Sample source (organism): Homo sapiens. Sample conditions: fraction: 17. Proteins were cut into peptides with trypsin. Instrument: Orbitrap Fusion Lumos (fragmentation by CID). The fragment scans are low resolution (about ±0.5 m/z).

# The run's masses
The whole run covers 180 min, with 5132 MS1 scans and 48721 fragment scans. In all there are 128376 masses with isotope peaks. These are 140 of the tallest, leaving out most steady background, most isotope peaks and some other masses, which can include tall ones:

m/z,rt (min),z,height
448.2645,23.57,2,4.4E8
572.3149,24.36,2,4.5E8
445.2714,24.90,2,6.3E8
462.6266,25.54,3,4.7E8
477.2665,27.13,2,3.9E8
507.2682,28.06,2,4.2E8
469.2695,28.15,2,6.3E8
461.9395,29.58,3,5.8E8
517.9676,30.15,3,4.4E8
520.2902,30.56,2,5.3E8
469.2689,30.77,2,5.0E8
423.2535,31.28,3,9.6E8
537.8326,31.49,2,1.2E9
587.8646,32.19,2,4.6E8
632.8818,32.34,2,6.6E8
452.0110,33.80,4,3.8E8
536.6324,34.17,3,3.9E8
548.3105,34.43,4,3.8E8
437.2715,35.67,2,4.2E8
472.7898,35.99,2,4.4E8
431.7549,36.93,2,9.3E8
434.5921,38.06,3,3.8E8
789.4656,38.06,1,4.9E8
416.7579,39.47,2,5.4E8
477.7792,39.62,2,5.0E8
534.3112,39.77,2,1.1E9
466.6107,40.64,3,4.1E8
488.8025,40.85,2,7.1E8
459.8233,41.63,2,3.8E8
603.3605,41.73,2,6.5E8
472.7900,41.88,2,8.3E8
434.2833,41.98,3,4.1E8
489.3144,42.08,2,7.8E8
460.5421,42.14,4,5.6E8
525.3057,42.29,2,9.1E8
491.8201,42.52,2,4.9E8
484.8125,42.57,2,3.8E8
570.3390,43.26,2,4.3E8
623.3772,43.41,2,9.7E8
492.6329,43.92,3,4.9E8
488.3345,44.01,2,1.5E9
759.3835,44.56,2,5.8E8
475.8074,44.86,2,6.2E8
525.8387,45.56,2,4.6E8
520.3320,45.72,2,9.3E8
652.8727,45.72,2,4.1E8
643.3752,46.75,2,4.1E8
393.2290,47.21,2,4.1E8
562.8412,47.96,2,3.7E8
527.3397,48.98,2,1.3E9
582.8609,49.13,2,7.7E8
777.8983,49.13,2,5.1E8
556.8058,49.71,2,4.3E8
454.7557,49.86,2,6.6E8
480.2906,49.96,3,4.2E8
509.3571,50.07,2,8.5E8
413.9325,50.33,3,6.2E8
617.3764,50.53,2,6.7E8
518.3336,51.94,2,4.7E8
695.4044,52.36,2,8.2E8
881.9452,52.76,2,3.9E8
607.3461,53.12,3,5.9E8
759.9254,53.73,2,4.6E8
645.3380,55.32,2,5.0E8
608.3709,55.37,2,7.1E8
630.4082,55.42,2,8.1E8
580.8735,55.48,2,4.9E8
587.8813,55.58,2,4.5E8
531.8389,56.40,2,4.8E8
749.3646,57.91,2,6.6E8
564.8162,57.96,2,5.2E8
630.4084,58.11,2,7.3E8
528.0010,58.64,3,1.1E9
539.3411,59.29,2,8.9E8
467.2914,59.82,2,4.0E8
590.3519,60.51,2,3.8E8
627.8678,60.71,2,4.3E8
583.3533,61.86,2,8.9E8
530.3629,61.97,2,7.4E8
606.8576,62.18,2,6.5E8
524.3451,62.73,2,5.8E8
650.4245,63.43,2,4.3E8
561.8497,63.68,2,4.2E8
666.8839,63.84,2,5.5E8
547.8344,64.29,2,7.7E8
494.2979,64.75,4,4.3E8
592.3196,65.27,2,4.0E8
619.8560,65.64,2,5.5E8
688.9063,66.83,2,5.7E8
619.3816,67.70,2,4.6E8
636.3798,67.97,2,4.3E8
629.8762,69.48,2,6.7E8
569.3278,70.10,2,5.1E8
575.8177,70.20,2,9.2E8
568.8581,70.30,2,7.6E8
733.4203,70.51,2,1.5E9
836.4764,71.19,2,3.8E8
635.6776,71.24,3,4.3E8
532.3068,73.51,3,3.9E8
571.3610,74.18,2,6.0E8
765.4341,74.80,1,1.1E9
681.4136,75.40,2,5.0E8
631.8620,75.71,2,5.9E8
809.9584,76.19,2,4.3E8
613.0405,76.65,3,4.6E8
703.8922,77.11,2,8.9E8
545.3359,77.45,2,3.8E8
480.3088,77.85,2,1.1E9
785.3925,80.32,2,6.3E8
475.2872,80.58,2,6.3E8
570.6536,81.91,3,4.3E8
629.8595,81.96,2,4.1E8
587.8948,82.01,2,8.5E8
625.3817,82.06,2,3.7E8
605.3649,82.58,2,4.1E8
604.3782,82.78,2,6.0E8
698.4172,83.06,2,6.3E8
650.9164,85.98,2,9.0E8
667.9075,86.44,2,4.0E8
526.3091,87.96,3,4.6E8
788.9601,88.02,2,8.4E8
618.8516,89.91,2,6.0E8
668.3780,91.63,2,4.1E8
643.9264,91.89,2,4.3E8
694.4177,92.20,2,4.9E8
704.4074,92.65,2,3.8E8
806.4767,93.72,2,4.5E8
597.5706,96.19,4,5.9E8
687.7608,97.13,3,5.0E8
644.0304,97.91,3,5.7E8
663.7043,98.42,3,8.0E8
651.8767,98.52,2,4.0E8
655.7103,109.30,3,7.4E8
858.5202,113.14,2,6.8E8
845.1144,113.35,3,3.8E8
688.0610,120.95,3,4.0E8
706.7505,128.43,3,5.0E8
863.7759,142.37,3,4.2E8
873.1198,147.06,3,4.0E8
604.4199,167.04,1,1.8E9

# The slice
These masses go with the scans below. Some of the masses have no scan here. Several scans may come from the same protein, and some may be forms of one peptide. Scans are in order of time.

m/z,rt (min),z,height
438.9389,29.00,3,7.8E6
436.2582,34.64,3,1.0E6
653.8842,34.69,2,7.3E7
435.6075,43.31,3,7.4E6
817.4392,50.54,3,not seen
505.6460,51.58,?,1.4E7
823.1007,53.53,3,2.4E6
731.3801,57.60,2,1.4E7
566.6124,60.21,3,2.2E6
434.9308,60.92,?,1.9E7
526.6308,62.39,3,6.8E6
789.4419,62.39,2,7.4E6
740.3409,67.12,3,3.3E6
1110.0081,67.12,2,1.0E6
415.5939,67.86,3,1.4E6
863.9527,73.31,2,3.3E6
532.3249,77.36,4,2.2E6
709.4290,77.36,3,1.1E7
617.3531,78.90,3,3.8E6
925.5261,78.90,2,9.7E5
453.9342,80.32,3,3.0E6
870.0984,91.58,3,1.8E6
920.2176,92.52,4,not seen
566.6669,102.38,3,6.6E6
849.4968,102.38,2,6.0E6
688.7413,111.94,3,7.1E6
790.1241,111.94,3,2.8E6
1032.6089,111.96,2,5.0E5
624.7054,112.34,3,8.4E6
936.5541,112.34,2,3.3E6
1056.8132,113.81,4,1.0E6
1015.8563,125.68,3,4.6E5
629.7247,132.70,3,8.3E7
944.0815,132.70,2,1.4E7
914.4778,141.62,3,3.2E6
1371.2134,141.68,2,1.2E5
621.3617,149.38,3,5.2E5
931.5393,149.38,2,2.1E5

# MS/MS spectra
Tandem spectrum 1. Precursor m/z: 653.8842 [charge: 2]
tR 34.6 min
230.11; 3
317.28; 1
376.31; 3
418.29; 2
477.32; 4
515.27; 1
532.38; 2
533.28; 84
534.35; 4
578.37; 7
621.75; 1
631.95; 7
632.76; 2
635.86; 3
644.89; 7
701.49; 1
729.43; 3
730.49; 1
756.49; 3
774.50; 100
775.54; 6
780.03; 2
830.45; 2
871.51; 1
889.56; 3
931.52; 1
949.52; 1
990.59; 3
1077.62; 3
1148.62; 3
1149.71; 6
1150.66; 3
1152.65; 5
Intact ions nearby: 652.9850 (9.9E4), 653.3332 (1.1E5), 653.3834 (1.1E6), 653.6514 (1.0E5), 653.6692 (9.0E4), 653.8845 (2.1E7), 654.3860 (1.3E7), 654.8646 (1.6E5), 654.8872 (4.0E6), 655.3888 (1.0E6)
Best match: (tmt)-STDPVTTK(tmt) (confident)
Source protein: Protein PRRC2C (PRRC2C, Q9Y520)
What each peak is: [(376.31, "y1"), (477.32, "y2"), (578.37, "y3"), (774.50, "y5"), (889.56, "y6"), (990.59, "y7"), (418.29, "b2"), (533.28, "b3"), (729.43, "b5"), (830.45, "b6"), (931.52, "b7"), (756.49, "y5-H2O"), (871.51, "y6-H2O"), (515.27, "b3-H2O"), (644.89, "parent-H2O++"), (534.35, "b3 isotope"), (730.49, "b5 isotope"), (775.54, "y5 isotope")]

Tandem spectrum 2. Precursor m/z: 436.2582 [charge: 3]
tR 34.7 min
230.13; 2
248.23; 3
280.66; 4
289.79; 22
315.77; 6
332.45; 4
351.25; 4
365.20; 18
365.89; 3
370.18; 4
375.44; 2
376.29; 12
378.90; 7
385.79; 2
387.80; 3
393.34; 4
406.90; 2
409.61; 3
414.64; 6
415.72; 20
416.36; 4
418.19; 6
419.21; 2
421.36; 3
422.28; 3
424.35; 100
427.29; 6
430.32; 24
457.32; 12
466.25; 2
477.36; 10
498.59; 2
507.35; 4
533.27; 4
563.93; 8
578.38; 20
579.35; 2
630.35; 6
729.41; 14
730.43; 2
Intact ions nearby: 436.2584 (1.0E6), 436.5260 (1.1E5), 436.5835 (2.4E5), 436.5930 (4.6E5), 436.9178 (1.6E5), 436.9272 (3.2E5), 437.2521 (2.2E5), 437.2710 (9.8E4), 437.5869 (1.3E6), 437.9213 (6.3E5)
The same neutral mass as scan 1, at another charge and at about the same time. The peaks in common include scan 1's b2, b3, b5, y1, y2 and y3.
Best match: (tmt)-STDPVTTK(tmt) (confident)
Source protein: Protein PRRC2C (PRRC2C, Q9Y520)
What each peak is: [(376.29, "y1"), (477.36, "y2"), (578.38, "y3"), (289.79, "y3++"), (387.80, "y5++"), (418.19, "b2"), (533.27, "b3"), (630.35, "b4"), (315.77, "b4++"), (729.41, "b5"), (365.20, "b5++"), (415.72, "b6++"), (466.25, "b7++"), (457.32, "b7-H2O++"), (430.32, "parent-H2O+++"), (419.21, "b2 isotope"), (579.35, "y3 isotope"), (730.43, "b5 isotope")]

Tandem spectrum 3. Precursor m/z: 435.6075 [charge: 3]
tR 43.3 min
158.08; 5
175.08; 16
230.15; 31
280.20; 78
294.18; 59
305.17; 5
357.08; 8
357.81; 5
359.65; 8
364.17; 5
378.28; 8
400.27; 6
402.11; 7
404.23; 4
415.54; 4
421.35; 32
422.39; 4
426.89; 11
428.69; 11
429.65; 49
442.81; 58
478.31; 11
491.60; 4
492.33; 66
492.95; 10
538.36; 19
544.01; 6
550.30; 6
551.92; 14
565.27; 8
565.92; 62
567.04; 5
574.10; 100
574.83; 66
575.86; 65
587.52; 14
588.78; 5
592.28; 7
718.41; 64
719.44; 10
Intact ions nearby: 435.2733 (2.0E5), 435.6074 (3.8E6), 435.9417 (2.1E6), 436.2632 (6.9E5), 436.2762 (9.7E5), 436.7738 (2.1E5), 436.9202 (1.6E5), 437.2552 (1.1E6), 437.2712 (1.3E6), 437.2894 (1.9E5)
Best match: (tmt)-K(tmt)PAEVFR (confident)
Source protein: Protein Jade-3 (JADE3, Q92613)
What each peak is: [(175.08, "y1"), (421.35, "y3"), (550.30, "y4"), (718.41, "y6"), (359.65, "y6++"), (587.52, "b1"), (294.18, "b1++"), (378.28, "b3++"), (442.81, "b4++"), (492.33, "b5++"), (565.92, "b6++"), (158.08, "y1-NH3"), (305.17, "y2-NH3"), (404.23, "y3-NH3"), (429.65, "parent-H2O+++"), (422.39, "y3 isotope"), (719.44, "y6 isotope")]

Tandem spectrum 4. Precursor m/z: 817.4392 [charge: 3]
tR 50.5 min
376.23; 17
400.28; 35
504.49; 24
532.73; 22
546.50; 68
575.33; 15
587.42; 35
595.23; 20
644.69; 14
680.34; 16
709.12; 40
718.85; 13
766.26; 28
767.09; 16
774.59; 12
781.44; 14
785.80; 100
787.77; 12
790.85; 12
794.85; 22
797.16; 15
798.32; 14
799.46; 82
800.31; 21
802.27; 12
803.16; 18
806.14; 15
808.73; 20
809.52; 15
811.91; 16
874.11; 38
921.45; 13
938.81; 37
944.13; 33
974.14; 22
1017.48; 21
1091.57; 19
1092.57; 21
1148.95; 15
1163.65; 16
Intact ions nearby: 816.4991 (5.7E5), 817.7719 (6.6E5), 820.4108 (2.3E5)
Best match: (tmt)-K(tmt)PDYEPVENTDEAQK(tmt) (confident)
Source protein: ADP-ribosylation factor GTPase-activating protein 3 (ARFGAP3, Q9NP61)
What each peak is: [(376.23, "y1"), (575.33, "y3"), (1163.65, "y8"), (680.34, "y10++"), (587.42, "b1"), (799.46, "b3"), (400.28, "b3++"), (1091.57, "b5"), (546.50, "b5++"), (644.69, "b7++"), (709.12, "b8++"), (766.26, "b9++"), (874.11, "b11++"), (938.81, "b12++"), (974.14, "b13++"), (1017.48, "y7-NH3"), (781.44, "b3-H2O"), (800.31, "b3 isotope")]

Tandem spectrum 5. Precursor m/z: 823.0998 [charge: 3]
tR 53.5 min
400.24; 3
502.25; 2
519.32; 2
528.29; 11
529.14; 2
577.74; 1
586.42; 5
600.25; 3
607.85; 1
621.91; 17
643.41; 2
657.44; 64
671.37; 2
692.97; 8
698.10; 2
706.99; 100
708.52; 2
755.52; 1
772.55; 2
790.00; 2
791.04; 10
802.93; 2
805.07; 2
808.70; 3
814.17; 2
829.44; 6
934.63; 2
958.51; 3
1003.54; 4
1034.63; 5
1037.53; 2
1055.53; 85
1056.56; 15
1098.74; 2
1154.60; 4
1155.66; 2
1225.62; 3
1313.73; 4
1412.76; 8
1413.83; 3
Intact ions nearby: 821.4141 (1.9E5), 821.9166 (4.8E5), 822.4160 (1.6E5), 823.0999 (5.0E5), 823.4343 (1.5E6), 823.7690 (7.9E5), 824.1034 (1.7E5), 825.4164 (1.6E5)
Best match: (tmt)-RFSQGPTPAAAVPEGTAAEGAPR (confident)
Source protein: tRNA-dihydrouridine(47) synthase [NAD(P)(+)]-like (DUS3L, Q96G46)
What each peak is: [(400.24, "y4"), (600.25, "y6"), (671.37, "y7"), (829.44, "y9"), (958.51, "y10"), (1055.53, "y11"), (528.29, "y11++"), (1003.54, "b7"), (586.42, "b9++"), (621.91, "b10++"), (1313.73, "b11"), (657.44, "b11++"), (1412.76, "b12"), (706.99, "b12++"), (1034.63, "b19++"), (1056.56, "y11 isotope"), (1413.83, "b12 isotope")]

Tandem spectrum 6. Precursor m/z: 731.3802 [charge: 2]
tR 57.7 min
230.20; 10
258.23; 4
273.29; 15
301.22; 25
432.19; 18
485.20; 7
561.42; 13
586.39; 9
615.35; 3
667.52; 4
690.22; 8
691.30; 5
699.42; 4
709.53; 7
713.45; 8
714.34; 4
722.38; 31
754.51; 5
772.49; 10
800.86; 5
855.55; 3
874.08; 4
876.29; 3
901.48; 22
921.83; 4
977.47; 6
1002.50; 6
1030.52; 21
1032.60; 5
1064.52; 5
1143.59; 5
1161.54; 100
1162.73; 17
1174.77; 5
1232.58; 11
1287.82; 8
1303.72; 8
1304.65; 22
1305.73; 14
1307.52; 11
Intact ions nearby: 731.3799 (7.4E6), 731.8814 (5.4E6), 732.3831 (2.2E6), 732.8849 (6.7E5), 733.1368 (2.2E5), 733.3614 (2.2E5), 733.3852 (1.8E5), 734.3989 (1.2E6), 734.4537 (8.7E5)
Best match: (tmt)-APSTWEESGLR (confident)
Source protein: rRNA methyltransferase 3, mitochondrial (MRM3, Q9HC36)
What each peak is: [(432.19, "y4"), (561.42, "y5"), (690.22, "y6"), (876.29, "y7"), (977.47, "y8"), (1064.52, "y9"), (1161.54, "y10"), (301.22, "b1"), (485.20, "b3"), (586.39, "b4"), (772.49, "b5"), (901.48, "b6"), (1030.52, "b7"), (1174.77, "b9"), (1287.82, "b10"), (1143.59, "y10-H2O"), (754.51, "b5-H2O"), (273.29, "a1"), (1002.50, "a7"), (722.38, "parent-H2O++"), (1162.73, "y10 isotope")]

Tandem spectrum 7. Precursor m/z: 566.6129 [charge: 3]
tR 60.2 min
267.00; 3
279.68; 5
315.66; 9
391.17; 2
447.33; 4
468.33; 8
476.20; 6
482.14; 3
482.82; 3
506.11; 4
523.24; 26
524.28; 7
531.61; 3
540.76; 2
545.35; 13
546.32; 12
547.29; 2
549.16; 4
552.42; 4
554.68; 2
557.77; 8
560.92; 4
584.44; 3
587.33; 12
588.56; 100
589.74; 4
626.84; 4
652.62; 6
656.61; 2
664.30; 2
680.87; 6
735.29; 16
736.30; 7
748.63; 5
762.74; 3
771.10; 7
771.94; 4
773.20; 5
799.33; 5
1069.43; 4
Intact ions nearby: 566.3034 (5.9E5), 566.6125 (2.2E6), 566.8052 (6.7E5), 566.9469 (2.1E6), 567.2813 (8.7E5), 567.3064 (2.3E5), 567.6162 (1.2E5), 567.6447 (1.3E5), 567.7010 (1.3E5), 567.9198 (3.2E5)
Best match: (tmt)-ERDWFPDQGYR (confident)
Source protein: Protein PRRC2C (PRRC2C, Q9Y520)
What each peak is: [(523.24, "y4"), (735.29, "y6"), (315.66, "b3++"), (588.56, "b7++"), (652.62, "b8++"), (680.87, "b9++"), (799.33, "b4-NH3"), (524.28, "y4 isotope"), (736.30, "y6 isotope")]

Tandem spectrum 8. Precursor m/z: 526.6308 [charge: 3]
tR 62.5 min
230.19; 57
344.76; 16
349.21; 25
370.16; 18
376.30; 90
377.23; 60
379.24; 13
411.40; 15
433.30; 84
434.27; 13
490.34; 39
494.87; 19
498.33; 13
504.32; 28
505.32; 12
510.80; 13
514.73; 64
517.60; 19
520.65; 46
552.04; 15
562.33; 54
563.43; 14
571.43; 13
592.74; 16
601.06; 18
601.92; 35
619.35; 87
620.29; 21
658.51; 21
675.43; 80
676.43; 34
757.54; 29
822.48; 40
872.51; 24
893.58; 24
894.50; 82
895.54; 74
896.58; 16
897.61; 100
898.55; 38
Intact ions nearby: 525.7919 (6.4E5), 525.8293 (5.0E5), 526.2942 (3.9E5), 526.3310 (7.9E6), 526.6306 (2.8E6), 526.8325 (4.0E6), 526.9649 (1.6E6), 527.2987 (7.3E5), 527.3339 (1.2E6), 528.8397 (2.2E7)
Best match: (tmt)-LEVSVDSDQK(tmt) (confident)
Source protein: Integrin alpha-V (ITGAV, P06756)
What each peak is: [(376.30, "y1"), (504.32, "y2"), (619.35, "y3"), (411.40, "y5++"), (571.43, "b3"), (658.51, "b4"), (757.54, "b5"), (379.24, "b5++"), (872.51, "b6"), (601.92, "b9++"), (520.65, "parent-H2O+++"), (505.32, "y2 isotope"), (620.29, "y3 isotope")]

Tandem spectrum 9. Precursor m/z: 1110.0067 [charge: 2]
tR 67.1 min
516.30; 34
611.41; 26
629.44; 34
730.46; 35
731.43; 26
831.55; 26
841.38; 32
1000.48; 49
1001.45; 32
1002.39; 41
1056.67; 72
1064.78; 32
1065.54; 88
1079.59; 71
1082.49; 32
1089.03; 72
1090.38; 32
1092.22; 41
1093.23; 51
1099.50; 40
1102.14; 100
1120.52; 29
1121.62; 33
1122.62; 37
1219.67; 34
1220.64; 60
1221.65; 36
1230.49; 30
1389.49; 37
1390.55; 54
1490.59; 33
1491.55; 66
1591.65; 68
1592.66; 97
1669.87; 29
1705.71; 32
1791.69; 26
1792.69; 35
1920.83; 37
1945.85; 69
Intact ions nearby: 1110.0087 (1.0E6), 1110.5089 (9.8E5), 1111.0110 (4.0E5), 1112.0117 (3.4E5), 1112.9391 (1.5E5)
Best match: (tmt)-AQSLTTC(cam)EVC(cam)GAC(cam)FETR (probable)
Source protein: Protein Wiz (WIZ, O95785)
What each peak is: [(1000.48, "y8"), (1099.50, "y9"), (516.30, "b3"), (629.44, "b4"), (730.46, "b5"), (831.55, "b6"), (1120.52, "b8"), (1219.67, "b9"), (611.41, "b4-H2O"), (1001.45, "y8 isotope")]

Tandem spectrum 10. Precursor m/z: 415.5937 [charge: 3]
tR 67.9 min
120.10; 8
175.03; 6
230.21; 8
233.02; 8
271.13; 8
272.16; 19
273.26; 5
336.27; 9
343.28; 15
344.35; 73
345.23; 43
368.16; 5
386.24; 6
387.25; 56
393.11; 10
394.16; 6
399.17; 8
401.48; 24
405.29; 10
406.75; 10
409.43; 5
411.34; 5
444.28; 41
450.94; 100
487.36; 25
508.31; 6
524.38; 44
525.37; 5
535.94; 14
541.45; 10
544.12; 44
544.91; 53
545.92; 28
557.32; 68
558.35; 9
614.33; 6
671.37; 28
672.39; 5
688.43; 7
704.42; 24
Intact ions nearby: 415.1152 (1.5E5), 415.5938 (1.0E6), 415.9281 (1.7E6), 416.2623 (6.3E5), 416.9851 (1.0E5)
Best match: (tmt)-DVLFIRPR (confident)
Source protein: Protein Jade-3 (JADE3, Q92613)
What each peak is: [(175.03, "y1"), (272.16, "y2"), (541.45, "y4"), (271.13, "y4++"), (688.43, "y5"), (401.48, "y6++"), (450.94, "y7++"), (444.28, "b2"), (557.32, "b3"), (704.42, "b4"), (409.43, "b5++"), (487.36, "b6++"), (535.94, "b7++"), (411.34, "y3-NH3"), (671.37, "y5-NH3"), (120.10, "immonium F"), (558.35, "b3 isotope"), (672.39, "y5-NH3 isotope")]

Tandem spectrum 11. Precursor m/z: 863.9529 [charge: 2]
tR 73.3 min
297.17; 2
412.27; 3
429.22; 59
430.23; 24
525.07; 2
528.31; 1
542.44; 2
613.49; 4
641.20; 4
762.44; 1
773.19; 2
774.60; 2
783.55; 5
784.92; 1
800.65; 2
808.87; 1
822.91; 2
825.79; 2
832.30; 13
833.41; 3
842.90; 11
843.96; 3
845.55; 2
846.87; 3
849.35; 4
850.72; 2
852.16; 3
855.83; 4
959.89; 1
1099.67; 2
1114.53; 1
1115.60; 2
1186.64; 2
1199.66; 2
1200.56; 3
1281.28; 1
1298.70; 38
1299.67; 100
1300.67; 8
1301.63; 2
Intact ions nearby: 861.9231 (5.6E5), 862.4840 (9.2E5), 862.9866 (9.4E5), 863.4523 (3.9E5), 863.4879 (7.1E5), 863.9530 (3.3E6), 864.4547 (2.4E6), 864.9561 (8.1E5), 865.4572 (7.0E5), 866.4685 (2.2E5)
Best match: no reliable match

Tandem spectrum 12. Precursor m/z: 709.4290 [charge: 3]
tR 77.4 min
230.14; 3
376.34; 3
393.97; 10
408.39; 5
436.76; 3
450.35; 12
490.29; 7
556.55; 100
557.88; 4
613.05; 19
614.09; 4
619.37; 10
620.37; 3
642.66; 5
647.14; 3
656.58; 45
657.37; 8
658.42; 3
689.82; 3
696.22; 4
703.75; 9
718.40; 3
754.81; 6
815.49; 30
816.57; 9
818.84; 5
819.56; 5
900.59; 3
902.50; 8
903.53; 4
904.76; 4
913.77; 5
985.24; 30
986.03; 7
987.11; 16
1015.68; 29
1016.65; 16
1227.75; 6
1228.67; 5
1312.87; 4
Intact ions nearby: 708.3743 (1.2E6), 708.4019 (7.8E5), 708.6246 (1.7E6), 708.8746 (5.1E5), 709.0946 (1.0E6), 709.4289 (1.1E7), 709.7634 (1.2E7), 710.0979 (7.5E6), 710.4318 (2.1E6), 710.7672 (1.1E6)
Best match: (tmt)-AQK(tmt)LPDLSPVENK(tmt) (confident)
Source protein: Protein PRRC2C (PRRC2C, Q9Y520)
What each peak is: [(376.34, "y1"), (490.29, "y2"), (619.37, "y3"), (718.40, "y4"), (815.49, "y5"), (408.39, "y5++"), (902.50, "y6"), (1015.68, "y7"), (1227.75, "y9"), (913.77, "y12++"), (393.97, "b3++"), (450.35, "b4++"), (556.55, "b6++"), (613.05, "b7++"), (656.58, "b8++"), (703.75, "parent-H2O+++"), (620.37, "y3 isotope"), (816.57, "y5 isotope"), (903.53, "y6 isotope"), (1016.65, "y7 isotope"), (1228.67, "y9 isotope")]

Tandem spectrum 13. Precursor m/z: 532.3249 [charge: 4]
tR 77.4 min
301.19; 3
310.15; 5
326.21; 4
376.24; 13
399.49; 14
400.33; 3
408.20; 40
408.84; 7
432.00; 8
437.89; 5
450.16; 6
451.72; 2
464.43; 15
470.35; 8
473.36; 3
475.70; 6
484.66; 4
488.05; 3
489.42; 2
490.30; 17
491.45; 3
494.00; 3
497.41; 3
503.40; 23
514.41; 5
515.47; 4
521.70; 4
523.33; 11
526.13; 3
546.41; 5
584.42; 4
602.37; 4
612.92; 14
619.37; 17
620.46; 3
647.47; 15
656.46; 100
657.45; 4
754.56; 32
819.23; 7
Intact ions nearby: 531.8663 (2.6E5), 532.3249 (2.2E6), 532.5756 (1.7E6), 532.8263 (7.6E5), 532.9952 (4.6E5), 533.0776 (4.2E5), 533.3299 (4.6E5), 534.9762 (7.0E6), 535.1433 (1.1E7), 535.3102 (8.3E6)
The same neutral mass as scan 12, in a different charge state and at about the same time. The peaks in common include scan 12's b7++, b8++, y1, y2, y3 and y5++.
Best match: (tmt)-AQK(tmt)LPDLSPVENK(tmt) (confident)
Source protein: Protein PRRC2C (PRRC2C, Q9Y520)
What each peak is: [(376.24, "y1"), (490.30, "y2"), (619.37, "y3"), (408.20, "y5++"), (451.72, "y6++"), (301.19, "b1"), (612.92, "b7++"), (656.46, "b8++"), (754.56, "b10++"), (647.47, "b8-H2O++"), (491.45, "y2 isotope"), (620.46, "y3 isotope")]

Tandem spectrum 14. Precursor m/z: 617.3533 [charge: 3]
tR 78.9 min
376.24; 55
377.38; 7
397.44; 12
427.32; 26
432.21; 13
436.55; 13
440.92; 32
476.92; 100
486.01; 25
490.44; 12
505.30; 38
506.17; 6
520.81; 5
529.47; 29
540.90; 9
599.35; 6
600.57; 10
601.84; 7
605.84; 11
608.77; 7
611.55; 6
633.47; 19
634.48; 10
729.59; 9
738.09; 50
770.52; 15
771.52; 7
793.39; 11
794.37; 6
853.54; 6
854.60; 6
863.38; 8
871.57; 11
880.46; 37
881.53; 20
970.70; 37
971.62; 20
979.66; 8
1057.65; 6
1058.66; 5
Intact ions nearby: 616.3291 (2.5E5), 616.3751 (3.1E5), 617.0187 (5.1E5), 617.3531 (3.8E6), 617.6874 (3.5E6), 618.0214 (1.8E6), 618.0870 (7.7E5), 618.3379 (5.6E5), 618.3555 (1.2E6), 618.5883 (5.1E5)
Best match: (tmt)-VLTNITVSC(cam)QEK(tmt) (confident)
Source protein: Integrator complex subunit 7 (INTS7, Q9NVH2)
What each peak is: [(376.24, "y1"), (505.30, "y2"), (633.47, "y3"), (793.39, "y4"), (397.44, "y4++"), (880.46, "y5"), (440.92, "y5++"), (979.66, "y6"), (490.44, "y6++"), (540.90, "y7++"), (770.52, "b5"), (871.57, "b6"), (436.55, "b6++"), (970.70, "b7"), (486.01, "b7++"), (1057.65, "b8"), (529.47, "b8++"), (738.09, "b11++"), (863.38, "y5-NH3"), (853.54, "b6-H2O"), (427.32, "b6-H2O++"), (476.92, "b7-H2O++"), (600.57, "b9-H2O++"), (611.55, "parent-H2O+++"), (377.38, "y1 isotope"), (506.17, "y2 isotope"), (634.48, "y3 isotope"), (771.52, "b5 isotope"), (794.37, "y4 isotope"), (881.53, "y5 isotope"), (971.62, "b7 isotope"), (1058.66, "b8 isotope")]

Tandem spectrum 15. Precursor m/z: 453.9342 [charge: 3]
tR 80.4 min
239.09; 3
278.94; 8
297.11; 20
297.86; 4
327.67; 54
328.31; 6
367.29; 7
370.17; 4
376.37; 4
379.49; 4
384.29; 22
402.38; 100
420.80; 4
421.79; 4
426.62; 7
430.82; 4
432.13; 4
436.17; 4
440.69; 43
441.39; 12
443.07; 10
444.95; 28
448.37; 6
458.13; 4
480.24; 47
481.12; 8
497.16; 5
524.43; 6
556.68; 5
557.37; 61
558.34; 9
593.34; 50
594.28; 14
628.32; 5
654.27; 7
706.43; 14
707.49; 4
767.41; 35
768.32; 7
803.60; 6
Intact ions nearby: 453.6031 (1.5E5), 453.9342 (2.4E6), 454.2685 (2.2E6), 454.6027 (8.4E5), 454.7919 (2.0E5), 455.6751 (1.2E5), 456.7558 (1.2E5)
Best match: (tmt)-HLLMMEK(tmt) (likely)
Source protein: ATP-binding cassette sub-family A member 13 (ABCA13, Q86UQ4), if the peptide is right
What each peak is: [(376.37, "y1"), (767.41, "y4"), (384.29, "y4++"), (440.69, "y5++"), (367.29, "b1"), (480.24, "b2"), (593.34, "b3"), (297.11, "b3++"), (706.43, "b4-H2O"), (481.12, "b2 isotope"), (594.28, "b3 isotope"), (707.49, "b4-H2O isotope"), (768.32, "y4 isotope")]

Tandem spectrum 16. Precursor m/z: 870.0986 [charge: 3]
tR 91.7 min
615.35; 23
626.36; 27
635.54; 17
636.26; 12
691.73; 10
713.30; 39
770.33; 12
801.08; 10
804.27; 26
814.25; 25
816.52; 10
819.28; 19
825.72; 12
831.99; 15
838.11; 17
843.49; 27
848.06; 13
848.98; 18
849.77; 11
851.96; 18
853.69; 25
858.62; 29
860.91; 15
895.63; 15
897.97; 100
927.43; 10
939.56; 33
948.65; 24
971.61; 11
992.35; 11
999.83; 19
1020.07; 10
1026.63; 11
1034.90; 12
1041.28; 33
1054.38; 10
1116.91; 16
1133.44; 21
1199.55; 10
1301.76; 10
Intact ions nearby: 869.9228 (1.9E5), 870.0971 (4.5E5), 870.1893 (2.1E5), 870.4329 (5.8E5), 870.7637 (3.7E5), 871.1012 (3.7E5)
Best match: (tmt)-AQWPQSEDEGPLNLTSGPEPAR (probable)
Source protein: Protein Wiz (WIZ, O95785)
What each peak is: [(713.30, "y7"), (814.25, "y8"), (1041.28, "y10"), (615.35, "b3"), (897.97, "b14++"), (948.65, "b15++"), (1133.44, "b19++"), (939.56, "b15-H2O++"), (626.36, "y6 or y12++"), (927.43, "y9 or b6")]

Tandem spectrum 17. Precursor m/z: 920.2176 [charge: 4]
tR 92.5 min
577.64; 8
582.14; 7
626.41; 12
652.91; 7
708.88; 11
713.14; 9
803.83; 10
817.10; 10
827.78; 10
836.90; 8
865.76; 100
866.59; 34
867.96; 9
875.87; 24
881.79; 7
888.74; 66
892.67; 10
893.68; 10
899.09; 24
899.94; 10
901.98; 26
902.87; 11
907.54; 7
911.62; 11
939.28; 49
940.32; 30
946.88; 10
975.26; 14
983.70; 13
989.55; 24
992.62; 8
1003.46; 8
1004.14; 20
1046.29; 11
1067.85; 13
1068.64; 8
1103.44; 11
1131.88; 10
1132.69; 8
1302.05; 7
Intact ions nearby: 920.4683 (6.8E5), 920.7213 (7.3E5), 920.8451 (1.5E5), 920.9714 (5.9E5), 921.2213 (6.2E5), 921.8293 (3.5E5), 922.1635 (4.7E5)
Best match: QGGQGDGIQVNSQFQQEFPSLQAAGDQEK(tmt)K(tmt) (confident)
Source protein: Protein PRRC2C (PRRC2C, Q9Y520)
What each peak is: [(652.91, "y8++"), (817.10, "y11++"), (865.76, "y12++"), (939.28, "y13++"), (1003.46, "y14++"), (1067.85, "y15++"), (1131.88, "y16++"), (803.83, "y17+++"), (946.88, "y21+++"), (989.55, "y22+++"), (1103.44, "y26+++"), (713.14, "b8"), (836.90, "b16++"), (975.26, "b18++"), (892.67, "b17-H2O++")]

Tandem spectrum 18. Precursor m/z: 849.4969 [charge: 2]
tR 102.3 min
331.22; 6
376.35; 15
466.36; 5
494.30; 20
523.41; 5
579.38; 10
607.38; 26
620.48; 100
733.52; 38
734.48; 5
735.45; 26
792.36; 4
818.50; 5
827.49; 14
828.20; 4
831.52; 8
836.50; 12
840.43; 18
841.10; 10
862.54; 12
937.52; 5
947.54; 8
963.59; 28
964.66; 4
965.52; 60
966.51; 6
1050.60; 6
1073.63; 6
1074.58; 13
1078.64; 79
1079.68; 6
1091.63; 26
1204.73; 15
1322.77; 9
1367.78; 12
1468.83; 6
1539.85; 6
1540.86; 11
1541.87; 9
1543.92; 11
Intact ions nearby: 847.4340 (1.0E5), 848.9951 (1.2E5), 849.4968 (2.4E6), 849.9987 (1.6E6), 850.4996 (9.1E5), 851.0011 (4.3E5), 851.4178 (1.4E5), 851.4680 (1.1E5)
Best match: (tmt)-TYIQTELPFK(tmt) (confident)
Source protein: Protein Wiz (WIZ, O95785)
What each peak is: [(376.35, "y1"), (523.41, "y2"), (620.48, "y3"), (733.52, "y4"), (862.54, "y5"), (963.59, "y6"), (1091.63, "y7"), (1204.73, "y8"), (1367.78, "y9"), (331.22, "b1"), (494.30, "b2"), (607.38, "b3"), (735.45, "b4"), (836.50, "b5"), (965.52, "b6"), (1078.64, "b7"), (1322.77, "b9"), (1073.63, "y7-H2O"), (1074.58, "y7-NH3"), (818.50, "b5-H2O"), (947.54, "b6-H2O"), (466.36, "a2"), (579.38, "a3"), (937.52, "a6"), (1050.60, "a7"), (840.43, "parent-H2O++"), (734.48, "y4 isotope"), (964.66, "y6 isotope"), (966.51, "b6 isotope"), (1079.68, "b7 isotope")]

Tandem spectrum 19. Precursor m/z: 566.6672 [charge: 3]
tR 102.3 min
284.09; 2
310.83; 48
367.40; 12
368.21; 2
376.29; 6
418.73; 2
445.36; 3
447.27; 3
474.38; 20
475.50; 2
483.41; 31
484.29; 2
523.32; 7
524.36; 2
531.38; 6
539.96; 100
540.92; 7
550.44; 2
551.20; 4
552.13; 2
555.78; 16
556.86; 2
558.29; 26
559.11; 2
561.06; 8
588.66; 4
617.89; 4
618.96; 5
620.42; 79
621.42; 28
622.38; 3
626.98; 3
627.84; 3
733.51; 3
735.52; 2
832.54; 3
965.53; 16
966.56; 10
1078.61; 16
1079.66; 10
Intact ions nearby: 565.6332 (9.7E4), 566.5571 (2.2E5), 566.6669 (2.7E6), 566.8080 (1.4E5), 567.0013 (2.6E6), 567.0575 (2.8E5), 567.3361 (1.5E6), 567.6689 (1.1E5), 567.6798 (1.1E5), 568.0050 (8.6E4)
The same neutral mass as scan 18, at another charge and at about the same time. Shared peaks include scan 18's b4, b6, b7, y1, y2, y3 and y4.
Best match: (tmt)-TYIQTELPFK(tmt) (confident)
Source protein: Protein Wiz (WIZ, O95785)
What each peak is: [(376.29, "y1"), (523.32, "y2"), (620.42, "y3"), (310.83, "y3++"), (733.51, "y4"), (367.40, "y4++"), (735.52, "b4"), (418.73, "b5++"), (965.53, "b6"), (483.41, "b6++"), (1078.61, "b7"), (539.96, "b7++"), (474.38, "b6-H2O++"), (524.36, "y2 isotope"), (621.42, "y3 isotope"), (966.56, "b6 isotope"), (1079.66, "b7 isotope")]

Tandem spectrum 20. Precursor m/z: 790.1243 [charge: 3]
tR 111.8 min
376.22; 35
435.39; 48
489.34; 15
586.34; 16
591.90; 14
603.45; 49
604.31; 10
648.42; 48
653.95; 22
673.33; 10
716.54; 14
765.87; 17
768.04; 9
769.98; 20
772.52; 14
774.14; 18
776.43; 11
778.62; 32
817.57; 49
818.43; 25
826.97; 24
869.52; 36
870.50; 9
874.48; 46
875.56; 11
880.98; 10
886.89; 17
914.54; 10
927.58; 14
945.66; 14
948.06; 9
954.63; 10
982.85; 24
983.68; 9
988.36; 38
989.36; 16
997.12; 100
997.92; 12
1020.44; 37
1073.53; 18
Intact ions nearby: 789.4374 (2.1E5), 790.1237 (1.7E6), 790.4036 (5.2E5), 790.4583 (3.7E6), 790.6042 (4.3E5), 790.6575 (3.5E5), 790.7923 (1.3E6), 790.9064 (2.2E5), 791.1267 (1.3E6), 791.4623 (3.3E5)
Best match: no confident match

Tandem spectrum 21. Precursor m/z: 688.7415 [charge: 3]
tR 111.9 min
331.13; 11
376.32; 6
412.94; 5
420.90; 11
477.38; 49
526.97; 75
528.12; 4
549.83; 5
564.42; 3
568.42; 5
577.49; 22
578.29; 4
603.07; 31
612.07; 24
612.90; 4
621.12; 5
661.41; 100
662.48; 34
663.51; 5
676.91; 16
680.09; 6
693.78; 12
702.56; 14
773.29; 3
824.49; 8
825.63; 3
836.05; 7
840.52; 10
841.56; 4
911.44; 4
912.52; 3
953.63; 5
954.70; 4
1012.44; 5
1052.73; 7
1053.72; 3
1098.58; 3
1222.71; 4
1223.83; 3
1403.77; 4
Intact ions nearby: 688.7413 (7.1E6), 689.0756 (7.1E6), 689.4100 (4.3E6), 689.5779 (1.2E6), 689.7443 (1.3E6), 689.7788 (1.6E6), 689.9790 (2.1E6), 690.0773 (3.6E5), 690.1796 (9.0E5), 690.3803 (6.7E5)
Best match: (tmt)-QLLQQLVTSYPSTK(tmt) (confident)
Source protein: Integrator complex subunit 7 (INTS7, Q9NVH2)
What each peak is: [(376.32, "y1"), (477.38, "y2"), (564.42, "y3"), (661.41, "y4"), (331.13, "y4++"), (824.49, "y5"), (412.94, "y5++"), (911.44, "y6"), (1012.44, "y7"), (676.91, "y10++"), (840.52, "b5"), (420.90, "b5++"), (953.63, "b6"), (1052.73, "b7"), (526.97, "b7++"), (577.49, "b8++"), (621.12, "b9++"), (1403.77, "b10"), (702.56, "b10++"), (568.42, "b8-H2O++"), (1222.71, "b9-H2O"), (612.07, "b9-H2O++"), (836.05, "b13-H2O++"), (693.78, "b10-H2O++ or b10-NH3++"), (662.48, "y4 isotope"), (825.63, "y5 isotope"), (841.56, "b5 isotope"), (1053.72, "b7 isotope"), (1223.83, "b9-H2O isotope")]

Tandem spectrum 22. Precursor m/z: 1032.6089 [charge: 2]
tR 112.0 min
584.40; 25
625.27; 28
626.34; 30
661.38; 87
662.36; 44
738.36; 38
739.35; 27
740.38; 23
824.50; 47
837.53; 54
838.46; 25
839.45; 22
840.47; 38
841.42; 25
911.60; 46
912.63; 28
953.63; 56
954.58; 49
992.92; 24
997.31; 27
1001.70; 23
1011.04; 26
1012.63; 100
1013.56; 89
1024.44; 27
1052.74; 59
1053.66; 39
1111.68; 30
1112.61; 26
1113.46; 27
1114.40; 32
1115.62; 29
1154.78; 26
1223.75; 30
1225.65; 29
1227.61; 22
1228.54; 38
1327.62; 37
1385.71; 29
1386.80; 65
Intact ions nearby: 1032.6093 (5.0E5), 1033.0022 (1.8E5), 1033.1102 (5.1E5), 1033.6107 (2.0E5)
The same neutral mass as scan 21, in a different charge state and at about the same time. Shared peaks include scan 21's b5, b6, b7, y4, y5, y6 and y7.
Best match: (tmt)-QLLQQLVTSYPSTK(tmt) (confident)
Source protein: Integrator complex subunit 7 (INTS7, Q9NVH2)
What each peak is: [(661.38, "y4"), (824.50, "y5"), (911.60, "y6"), (1012.63, "y7"), (1111.68, "y8"), (584.40, "b3"), (840.47, "b5"), (953.63, "b6"), (1052.74, "b7"), (1223.75, "b9-NH3"), (1386.80, "b10-NH3"), (662.36, "y4 isotope"), (841.42, "b5 isotope"), (912.63, "y6 isotope"), (1053.66, "b7 isotope"), (1112.61, "y8 isotope")]

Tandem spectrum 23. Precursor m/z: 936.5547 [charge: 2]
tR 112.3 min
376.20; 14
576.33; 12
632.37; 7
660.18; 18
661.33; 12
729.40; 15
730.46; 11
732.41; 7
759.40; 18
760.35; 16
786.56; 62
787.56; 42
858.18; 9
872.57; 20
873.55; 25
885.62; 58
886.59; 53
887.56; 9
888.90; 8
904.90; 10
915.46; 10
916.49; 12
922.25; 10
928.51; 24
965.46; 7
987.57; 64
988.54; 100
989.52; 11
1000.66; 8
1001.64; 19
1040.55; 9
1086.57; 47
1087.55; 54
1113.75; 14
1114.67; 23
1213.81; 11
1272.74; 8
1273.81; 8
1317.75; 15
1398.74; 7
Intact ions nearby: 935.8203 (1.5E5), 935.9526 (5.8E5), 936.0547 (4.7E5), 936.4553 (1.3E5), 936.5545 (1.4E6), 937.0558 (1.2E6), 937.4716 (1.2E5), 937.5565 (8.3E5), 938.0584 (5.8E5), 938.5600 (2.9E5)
Best match: (tmt)-GMNQVLDVPLTVK(tmt) (confident)
Source protein: tRNA-dihydrouridine(47) synthase [NAD(P)(+)]-like (DUS3L, Q96G46)
What each peak is: [(376.20, "y1"), (576.33, "y3"), (786.56, "y5"), (885.62, "y6"), (1000.66, "y7"), (1113.75, "y8"), (759.40, "b5"), (872.57, "b6"), (987.57, "b7"), (1086.57, "b8"), (632.37, "a4"), (928.51, "parent-NH3++")]

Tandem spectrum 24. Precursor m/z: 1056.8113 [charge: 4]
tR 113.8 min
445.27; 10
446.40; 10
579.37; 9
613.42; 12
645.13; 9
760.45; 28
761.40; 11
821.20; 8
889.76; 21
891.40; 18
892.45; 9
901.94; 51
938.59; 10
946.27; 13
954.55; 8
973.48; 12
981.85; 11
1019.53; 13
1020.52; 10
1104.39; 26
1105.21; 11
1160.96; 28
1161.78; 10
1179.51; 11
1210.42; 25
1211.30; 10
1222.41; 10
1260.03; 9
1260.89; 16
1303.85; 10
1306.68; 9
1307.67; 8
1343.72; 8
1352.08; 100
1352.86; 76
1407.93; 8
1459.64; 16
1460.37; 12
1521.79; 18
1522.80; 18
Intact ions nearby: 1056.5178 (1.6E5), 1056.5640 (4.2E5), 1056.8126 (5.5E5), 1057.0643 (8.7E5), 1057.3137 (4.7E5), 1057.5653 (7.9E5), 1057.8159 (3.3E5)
Best match: (tmt)-SQPAFMQSSLSQPSVVLSGTAIHN(deam)FPTVQHQELAK(tmt) (possible) or (tmt)-SQPAFMQSSLSQPSVVLSGTAIHNFPTVQ(deam)HQELAK(tmt) (unlikely)
Positional isomers that this scan does not fully resolve.
Source protein: Protein PRRC2C (PRRC2C, Q9Y520), if the peptide is right
What each peak is (first sequence): [(954.55, "y6"), (1160.96, "y19++"), (1303.85, "y22++"), (1352.08, "y23++"), (901.94, "y23+++"), (1459.64, "y25++"), (445.27, "b2"), (613.42, "b4"), (760.45, "b5"), (891.40, "b6"), (446.40, "b6++"), (1019.53, "b7"), (1306.68, "b10"), (1521.79, "b12"), (1179.51, "b31+++"), (1222.41, "b32+++ or y32-H2O+++"), (761.40, "b5 isotope"), (892.45, "b6 isotope"), (1020.52, "b7 isotope"), (1307.67, "b10 isotope"), (1522.80, "b12 isotope")]

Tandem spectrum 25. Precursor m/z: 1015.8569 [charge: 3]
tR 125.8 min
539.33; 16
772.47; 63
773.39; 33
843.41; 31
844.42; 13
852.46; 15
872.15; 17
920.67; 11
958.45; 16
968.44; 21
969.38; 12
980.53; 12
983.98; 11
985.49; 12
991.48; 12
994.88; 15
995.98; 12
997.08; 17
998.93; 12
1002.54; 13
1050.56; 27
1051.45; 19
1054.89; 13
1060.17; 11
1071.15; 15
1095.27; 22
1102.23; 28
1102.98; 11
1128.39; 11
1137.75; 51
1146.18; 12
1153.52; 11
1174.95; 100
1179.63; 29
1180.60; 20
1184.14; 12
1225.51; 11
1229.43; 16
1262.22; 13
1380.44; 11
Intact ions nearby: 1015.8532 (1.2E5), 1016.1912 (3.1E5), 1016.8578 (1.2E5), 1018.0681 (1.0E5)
Best match: (tmt)-SDYQLTIEPLLEQEADGAAPQLTASR (possible)
Source protein: DNA replication factor Cdt1 (CDT1, Q9H211), if the peptide is right
What each peak is: [(772.47, "y7"), (843.41, "y8"), (998.93, "y19++"), (1050.56, "b7"), (1179.63, "b8"), (980.53, "b15++"), (1102.23, "b18++"), (1137.75, "b19++"), (773.39, "y7 isotope"), (844.42, "y8 isotope"), (1051.45, "b7 isotope"), (1180.60, "b8 isotope")]

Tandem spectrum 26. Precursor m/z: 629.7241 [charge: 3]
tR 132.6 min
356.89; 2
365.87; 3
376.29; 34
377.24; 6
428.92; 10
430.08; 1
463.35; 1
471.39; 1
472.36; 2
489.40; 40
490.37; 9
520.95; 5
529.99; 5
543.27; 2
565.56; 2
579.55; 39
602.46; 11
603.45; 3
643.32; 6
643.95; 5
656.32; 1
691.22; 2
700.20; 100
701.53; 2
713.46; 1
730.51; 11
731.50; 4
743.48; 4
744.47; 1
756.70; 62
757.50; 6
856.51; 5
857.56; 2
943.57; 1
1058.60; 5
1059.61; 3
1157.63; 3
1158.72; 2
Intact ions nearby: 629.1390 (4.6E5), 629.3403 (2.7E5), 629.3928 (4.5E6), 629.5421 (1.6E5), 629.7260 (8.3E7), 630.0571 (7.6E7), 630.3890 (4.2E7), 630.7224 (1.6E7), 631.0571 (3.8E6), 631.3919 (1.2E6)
Best match: (tmt)-GTIEILSDVQLIK(tmt) (confident)
Source protein: Putative ribosomal protein uL10-like (RPLP0P6, Q8NHW5) (or a close relative)
What each peak is: [(376.29, "y1"), (489.40, "y2"), (602.46, "y3"), (730.51, "y4"), (365.87, "y4++"), (743.48, "b5"), (856.51, "b6"), (428.92, "b6++"), (943.57, "b7"), (1058.60, "b8"), (529.99, "b8++"), (1157.63, "b9"), (579.55, "b9++"), (643.32, "b10++"), (700.20, "b11++"), (756.70, "b12++"), (520.95, "b8-H2O++"), (377.24, "y1 isotope"), (490.37, "y2 isotope"), (603.45, "y3 isotope"), (731.50, "y4 isotope"), (744.47, "b5 isotope"), (857.56, "b6 isotope"), (1059.61, "b8 isotope"), (1158.72, "b9 isotope")]

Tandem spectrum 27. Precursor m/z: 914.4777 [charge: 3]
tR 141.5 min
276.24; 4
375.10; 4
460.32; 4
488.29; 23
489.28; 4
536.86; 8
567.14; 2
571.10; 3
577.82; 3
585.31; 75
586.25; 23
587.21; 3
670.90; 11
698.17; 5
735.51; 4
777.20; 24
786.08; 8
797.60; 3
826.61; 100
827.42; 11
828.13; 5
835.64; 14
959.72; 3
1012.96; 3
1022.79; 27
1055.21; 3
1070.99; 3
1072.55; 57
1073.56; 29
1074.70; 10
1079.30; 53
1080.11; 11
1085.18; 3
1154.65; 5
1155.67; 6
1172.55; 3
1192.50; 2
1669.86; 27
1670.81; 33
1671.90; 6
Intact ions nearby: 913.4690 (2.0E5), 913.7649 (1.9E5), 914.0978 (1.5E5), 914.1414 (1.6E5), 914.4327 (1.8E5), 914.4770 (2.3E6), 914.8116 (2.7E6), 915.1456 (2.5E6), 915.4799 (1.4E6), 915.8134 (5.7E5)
Best match: (tmt)-MPIINNLEWETVPNYLPPDTR (probable)
Source protein: rRNA methyltransferase 3, mitochondrial (MRM3, Q9HC36)
What each peak is: [(276.24, "y2"), (488.29, "y4"), (585.31, "y5"), (1072.55, "y9"), (536.86, "y9++"), (1154.65, "b8"), (670.90, "b9++"), (735.51, "b10++"), (786.08, "b11++"), (1669.86, "b12"), (835.64, "b12++"), (1022.79, "b15++"), (1079.30, "b16++"), (777.20, "b11-H2O++"), (826.61, "b12-H2O++"), (489.28, "y4 isotope"), (1073.56, "y9 isotope"), (1670.81, "b12 isotope")]

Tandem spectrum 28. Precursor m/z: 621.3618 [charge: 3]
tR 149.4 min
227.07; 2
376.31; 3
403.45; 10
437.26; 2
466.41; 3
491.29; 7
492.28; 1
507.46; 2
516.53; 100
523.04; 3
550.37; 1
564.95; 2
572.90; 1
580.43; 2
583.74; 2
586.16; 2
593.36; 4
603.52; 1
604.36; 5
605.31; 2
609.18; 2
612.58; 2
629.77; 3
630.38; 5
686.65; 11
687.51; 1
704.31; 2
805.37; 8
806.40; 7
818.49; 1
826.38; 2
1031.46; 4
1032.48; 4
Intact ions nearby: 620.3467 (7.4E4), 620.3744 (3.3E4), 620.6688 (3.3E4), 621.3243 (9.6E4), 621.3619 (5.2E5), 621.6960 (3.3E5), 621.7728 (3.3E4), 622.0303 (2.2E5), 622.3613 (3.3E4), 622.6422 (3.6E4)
Best match: (tmt)-ILYTPNTPEIN(deam)K(tmt) (probable)
Source protein: ATP-binding cassette sub-family A member 13 (ABCA13, Q86UQ4)
What each peak is: [(376.31, "y1"), (491.29, "y2"), (604.36, "y3"), (1032.48, "b7"), (516.53, "b7++"), (629.77, "b9++"), (686.65, "b10++"), (492.28, "y2 isotope"), (605.31, "y3 isotope")]

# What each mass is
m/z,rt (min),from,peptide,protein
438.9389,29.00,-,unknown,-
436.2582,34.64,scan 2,(tmt)-STDPVTTK(tmt),PRRC2C
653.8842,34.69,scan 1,(tmt)-STDPVTTK(tmt),PRRC2C
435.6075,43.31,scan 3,(tmt)-K(tmt)PAEVFR,JADE3
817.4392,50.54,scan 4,(tmt)-K(tmt)PDYEPVENTDEAQK(tmt),ARFGAP3
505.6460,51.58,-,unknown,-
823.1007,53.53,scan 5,(tmt)-RFSQGPTPAAAVPEGTAAEGAPR,DUS3L
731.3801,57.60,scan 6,(tmt)-APSTWEESGLR,MRM3
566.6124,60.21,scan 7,(tmt)-ERDWFPDQGYR,PRRC2C
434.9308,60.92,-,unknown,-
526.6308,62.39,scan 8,(tmt)-LEVSVDSDQK(tmt),ITGAV
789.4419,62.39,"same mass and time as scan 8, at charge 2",(tmt)-LEVSVDSDQK(tmt),ITGAV
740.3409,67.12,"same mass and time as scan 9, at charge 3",(tmt)-AQSLTTC(cam)EVC(cam)GAC(cam)FETR,WIZ
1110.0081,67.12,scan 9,(tmt)-AQSLTTC(cam)EVC(cam)GAC(cam)FETR,WIZ
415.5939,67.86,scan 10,(tmt)-DVLFIRPR,JADE3
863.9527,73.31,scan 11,unknown,-
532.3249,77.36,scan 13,(tmt)-AQK(tmt)LPDLSPVENK(tmt),PRRC2C
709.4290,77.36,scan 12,(tmt)-AQK(tmt)LPDLSPVENK(tmt),PRRC2C
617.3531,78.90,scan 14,(tmt)-VLTNITVSC(cam)QEK(tmt),INTS7
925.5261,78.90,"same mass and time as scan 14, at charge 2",(tmt)-VLTNITVSC(cam)QEK(tmt),INTS7
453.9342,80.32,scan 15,(tmt)-HLLMMEK(tmt) (uncertain),"ABCA13, if the peptide is right"
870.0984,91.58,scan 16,(tmt)-AQWPQSEDEGPLNLTSGPEPAR,WIZ
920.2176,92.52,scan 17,QGGQGDGIQVNSQFQQEFPSLQAAGDQEK(tmt)K(tmt),PRRC2C
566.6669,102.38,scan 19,(tmt)-TYIQTELPFK(tmt),WIZ
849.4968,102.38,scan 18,(tmt)-TYIQTELPFK(tmt),WIZ
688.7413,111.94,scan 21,(tmt)-QLLQQLVTSYPSTK(tmt),INTS7
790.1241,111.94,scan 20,unknown,-
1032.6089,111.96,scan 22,(tmt)-QLLQQLVTSYPSTK(tmt),INTS7
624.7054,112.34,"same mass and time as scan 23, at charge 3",(tmt)-GMNQVLDVPLTVK(tmt),DUS3L
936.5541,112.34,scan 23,(tmt)-GMNQVLDVPLTVK(tmt),DUS3L
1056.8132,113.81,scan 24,(tmt)-SQPAFMQSSLSQPSVVLSGTAIHN(deam)FPTVQHQELAK(tmt) (uncertain),"PRRC2C, if the peptide is right"
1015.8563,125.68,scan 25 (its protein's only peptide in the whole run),(tmt)-SDYQLTIEPLLEQEADGAAPQLTASR (uncertain),"CDT1, if the peptide is right (rests on one peptide)"
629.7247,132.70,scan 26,(tmt)-GTIEILSDVQLIK(tmt),RPLP0P6 (or a close relative)
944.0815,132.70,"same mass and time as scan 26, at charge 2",(tmt)-GTIEILSDVQLIK(tmt),RPLP0P6 (or a close relative)
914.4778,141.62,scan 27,(tmt)-MPIINNLEWETVPNYLPPDTR,MRM3
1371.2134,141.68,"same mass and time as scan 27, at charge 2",(tmt)-MPIINNLEWETVPNYLPPDTR,MRM3
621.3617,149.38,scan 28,(tmt)-ILYTPNTPEIN(deam)K(tmt),ABCA13
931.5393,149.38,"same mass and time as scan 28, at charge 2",(tmt)-ILYTPNTPEIN(deam)K(tmt),ABCA13

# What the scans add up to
- Scans 1, 2, 7, 12, 13 and 17: 4 peptides of Protein PRRC2C (PRRC2C, Q9Y520). These scans cover residues 126-155, 1176-1186, 2098-2110 and 2149-2156 of its 2896 residues. Scan 24 may belong here too.
- Scans 3 and 10: 2 peptides of Protein Jade-3 (JADE3, Q92613). These scans cover residues 39-45 and 103-110 of its 823 residues.
- Scans 5 and 23: 2 peptides of tRNA-dihydrouridine(47) synthase [NAD(P)(+)]-like (DUS3L, Q96G46). These scans cover residues 234-256 and 423-435 of its 650 residues.
- Scans 6 and 27: 2 peptides of rRNA methyltransferase 3, mitochondrial (MRM3, Q9HC36). These scans cover residues 83-93 and 263-283 of its 420 residues.
- Scans 9, 16, 18 and 19: 3 peptides of Protein Wiz (WIZ, O95785). These scans cover residues 866-882, 1020-1041 and 1373-1382 of its 1651 residues.
- Scans 14, 21 and 22: 2 peptides of Integrator complex subunit 7 (INTS7, Q9NVH2). These scans cover residues 216-229 and 366-377 of its 962 residues.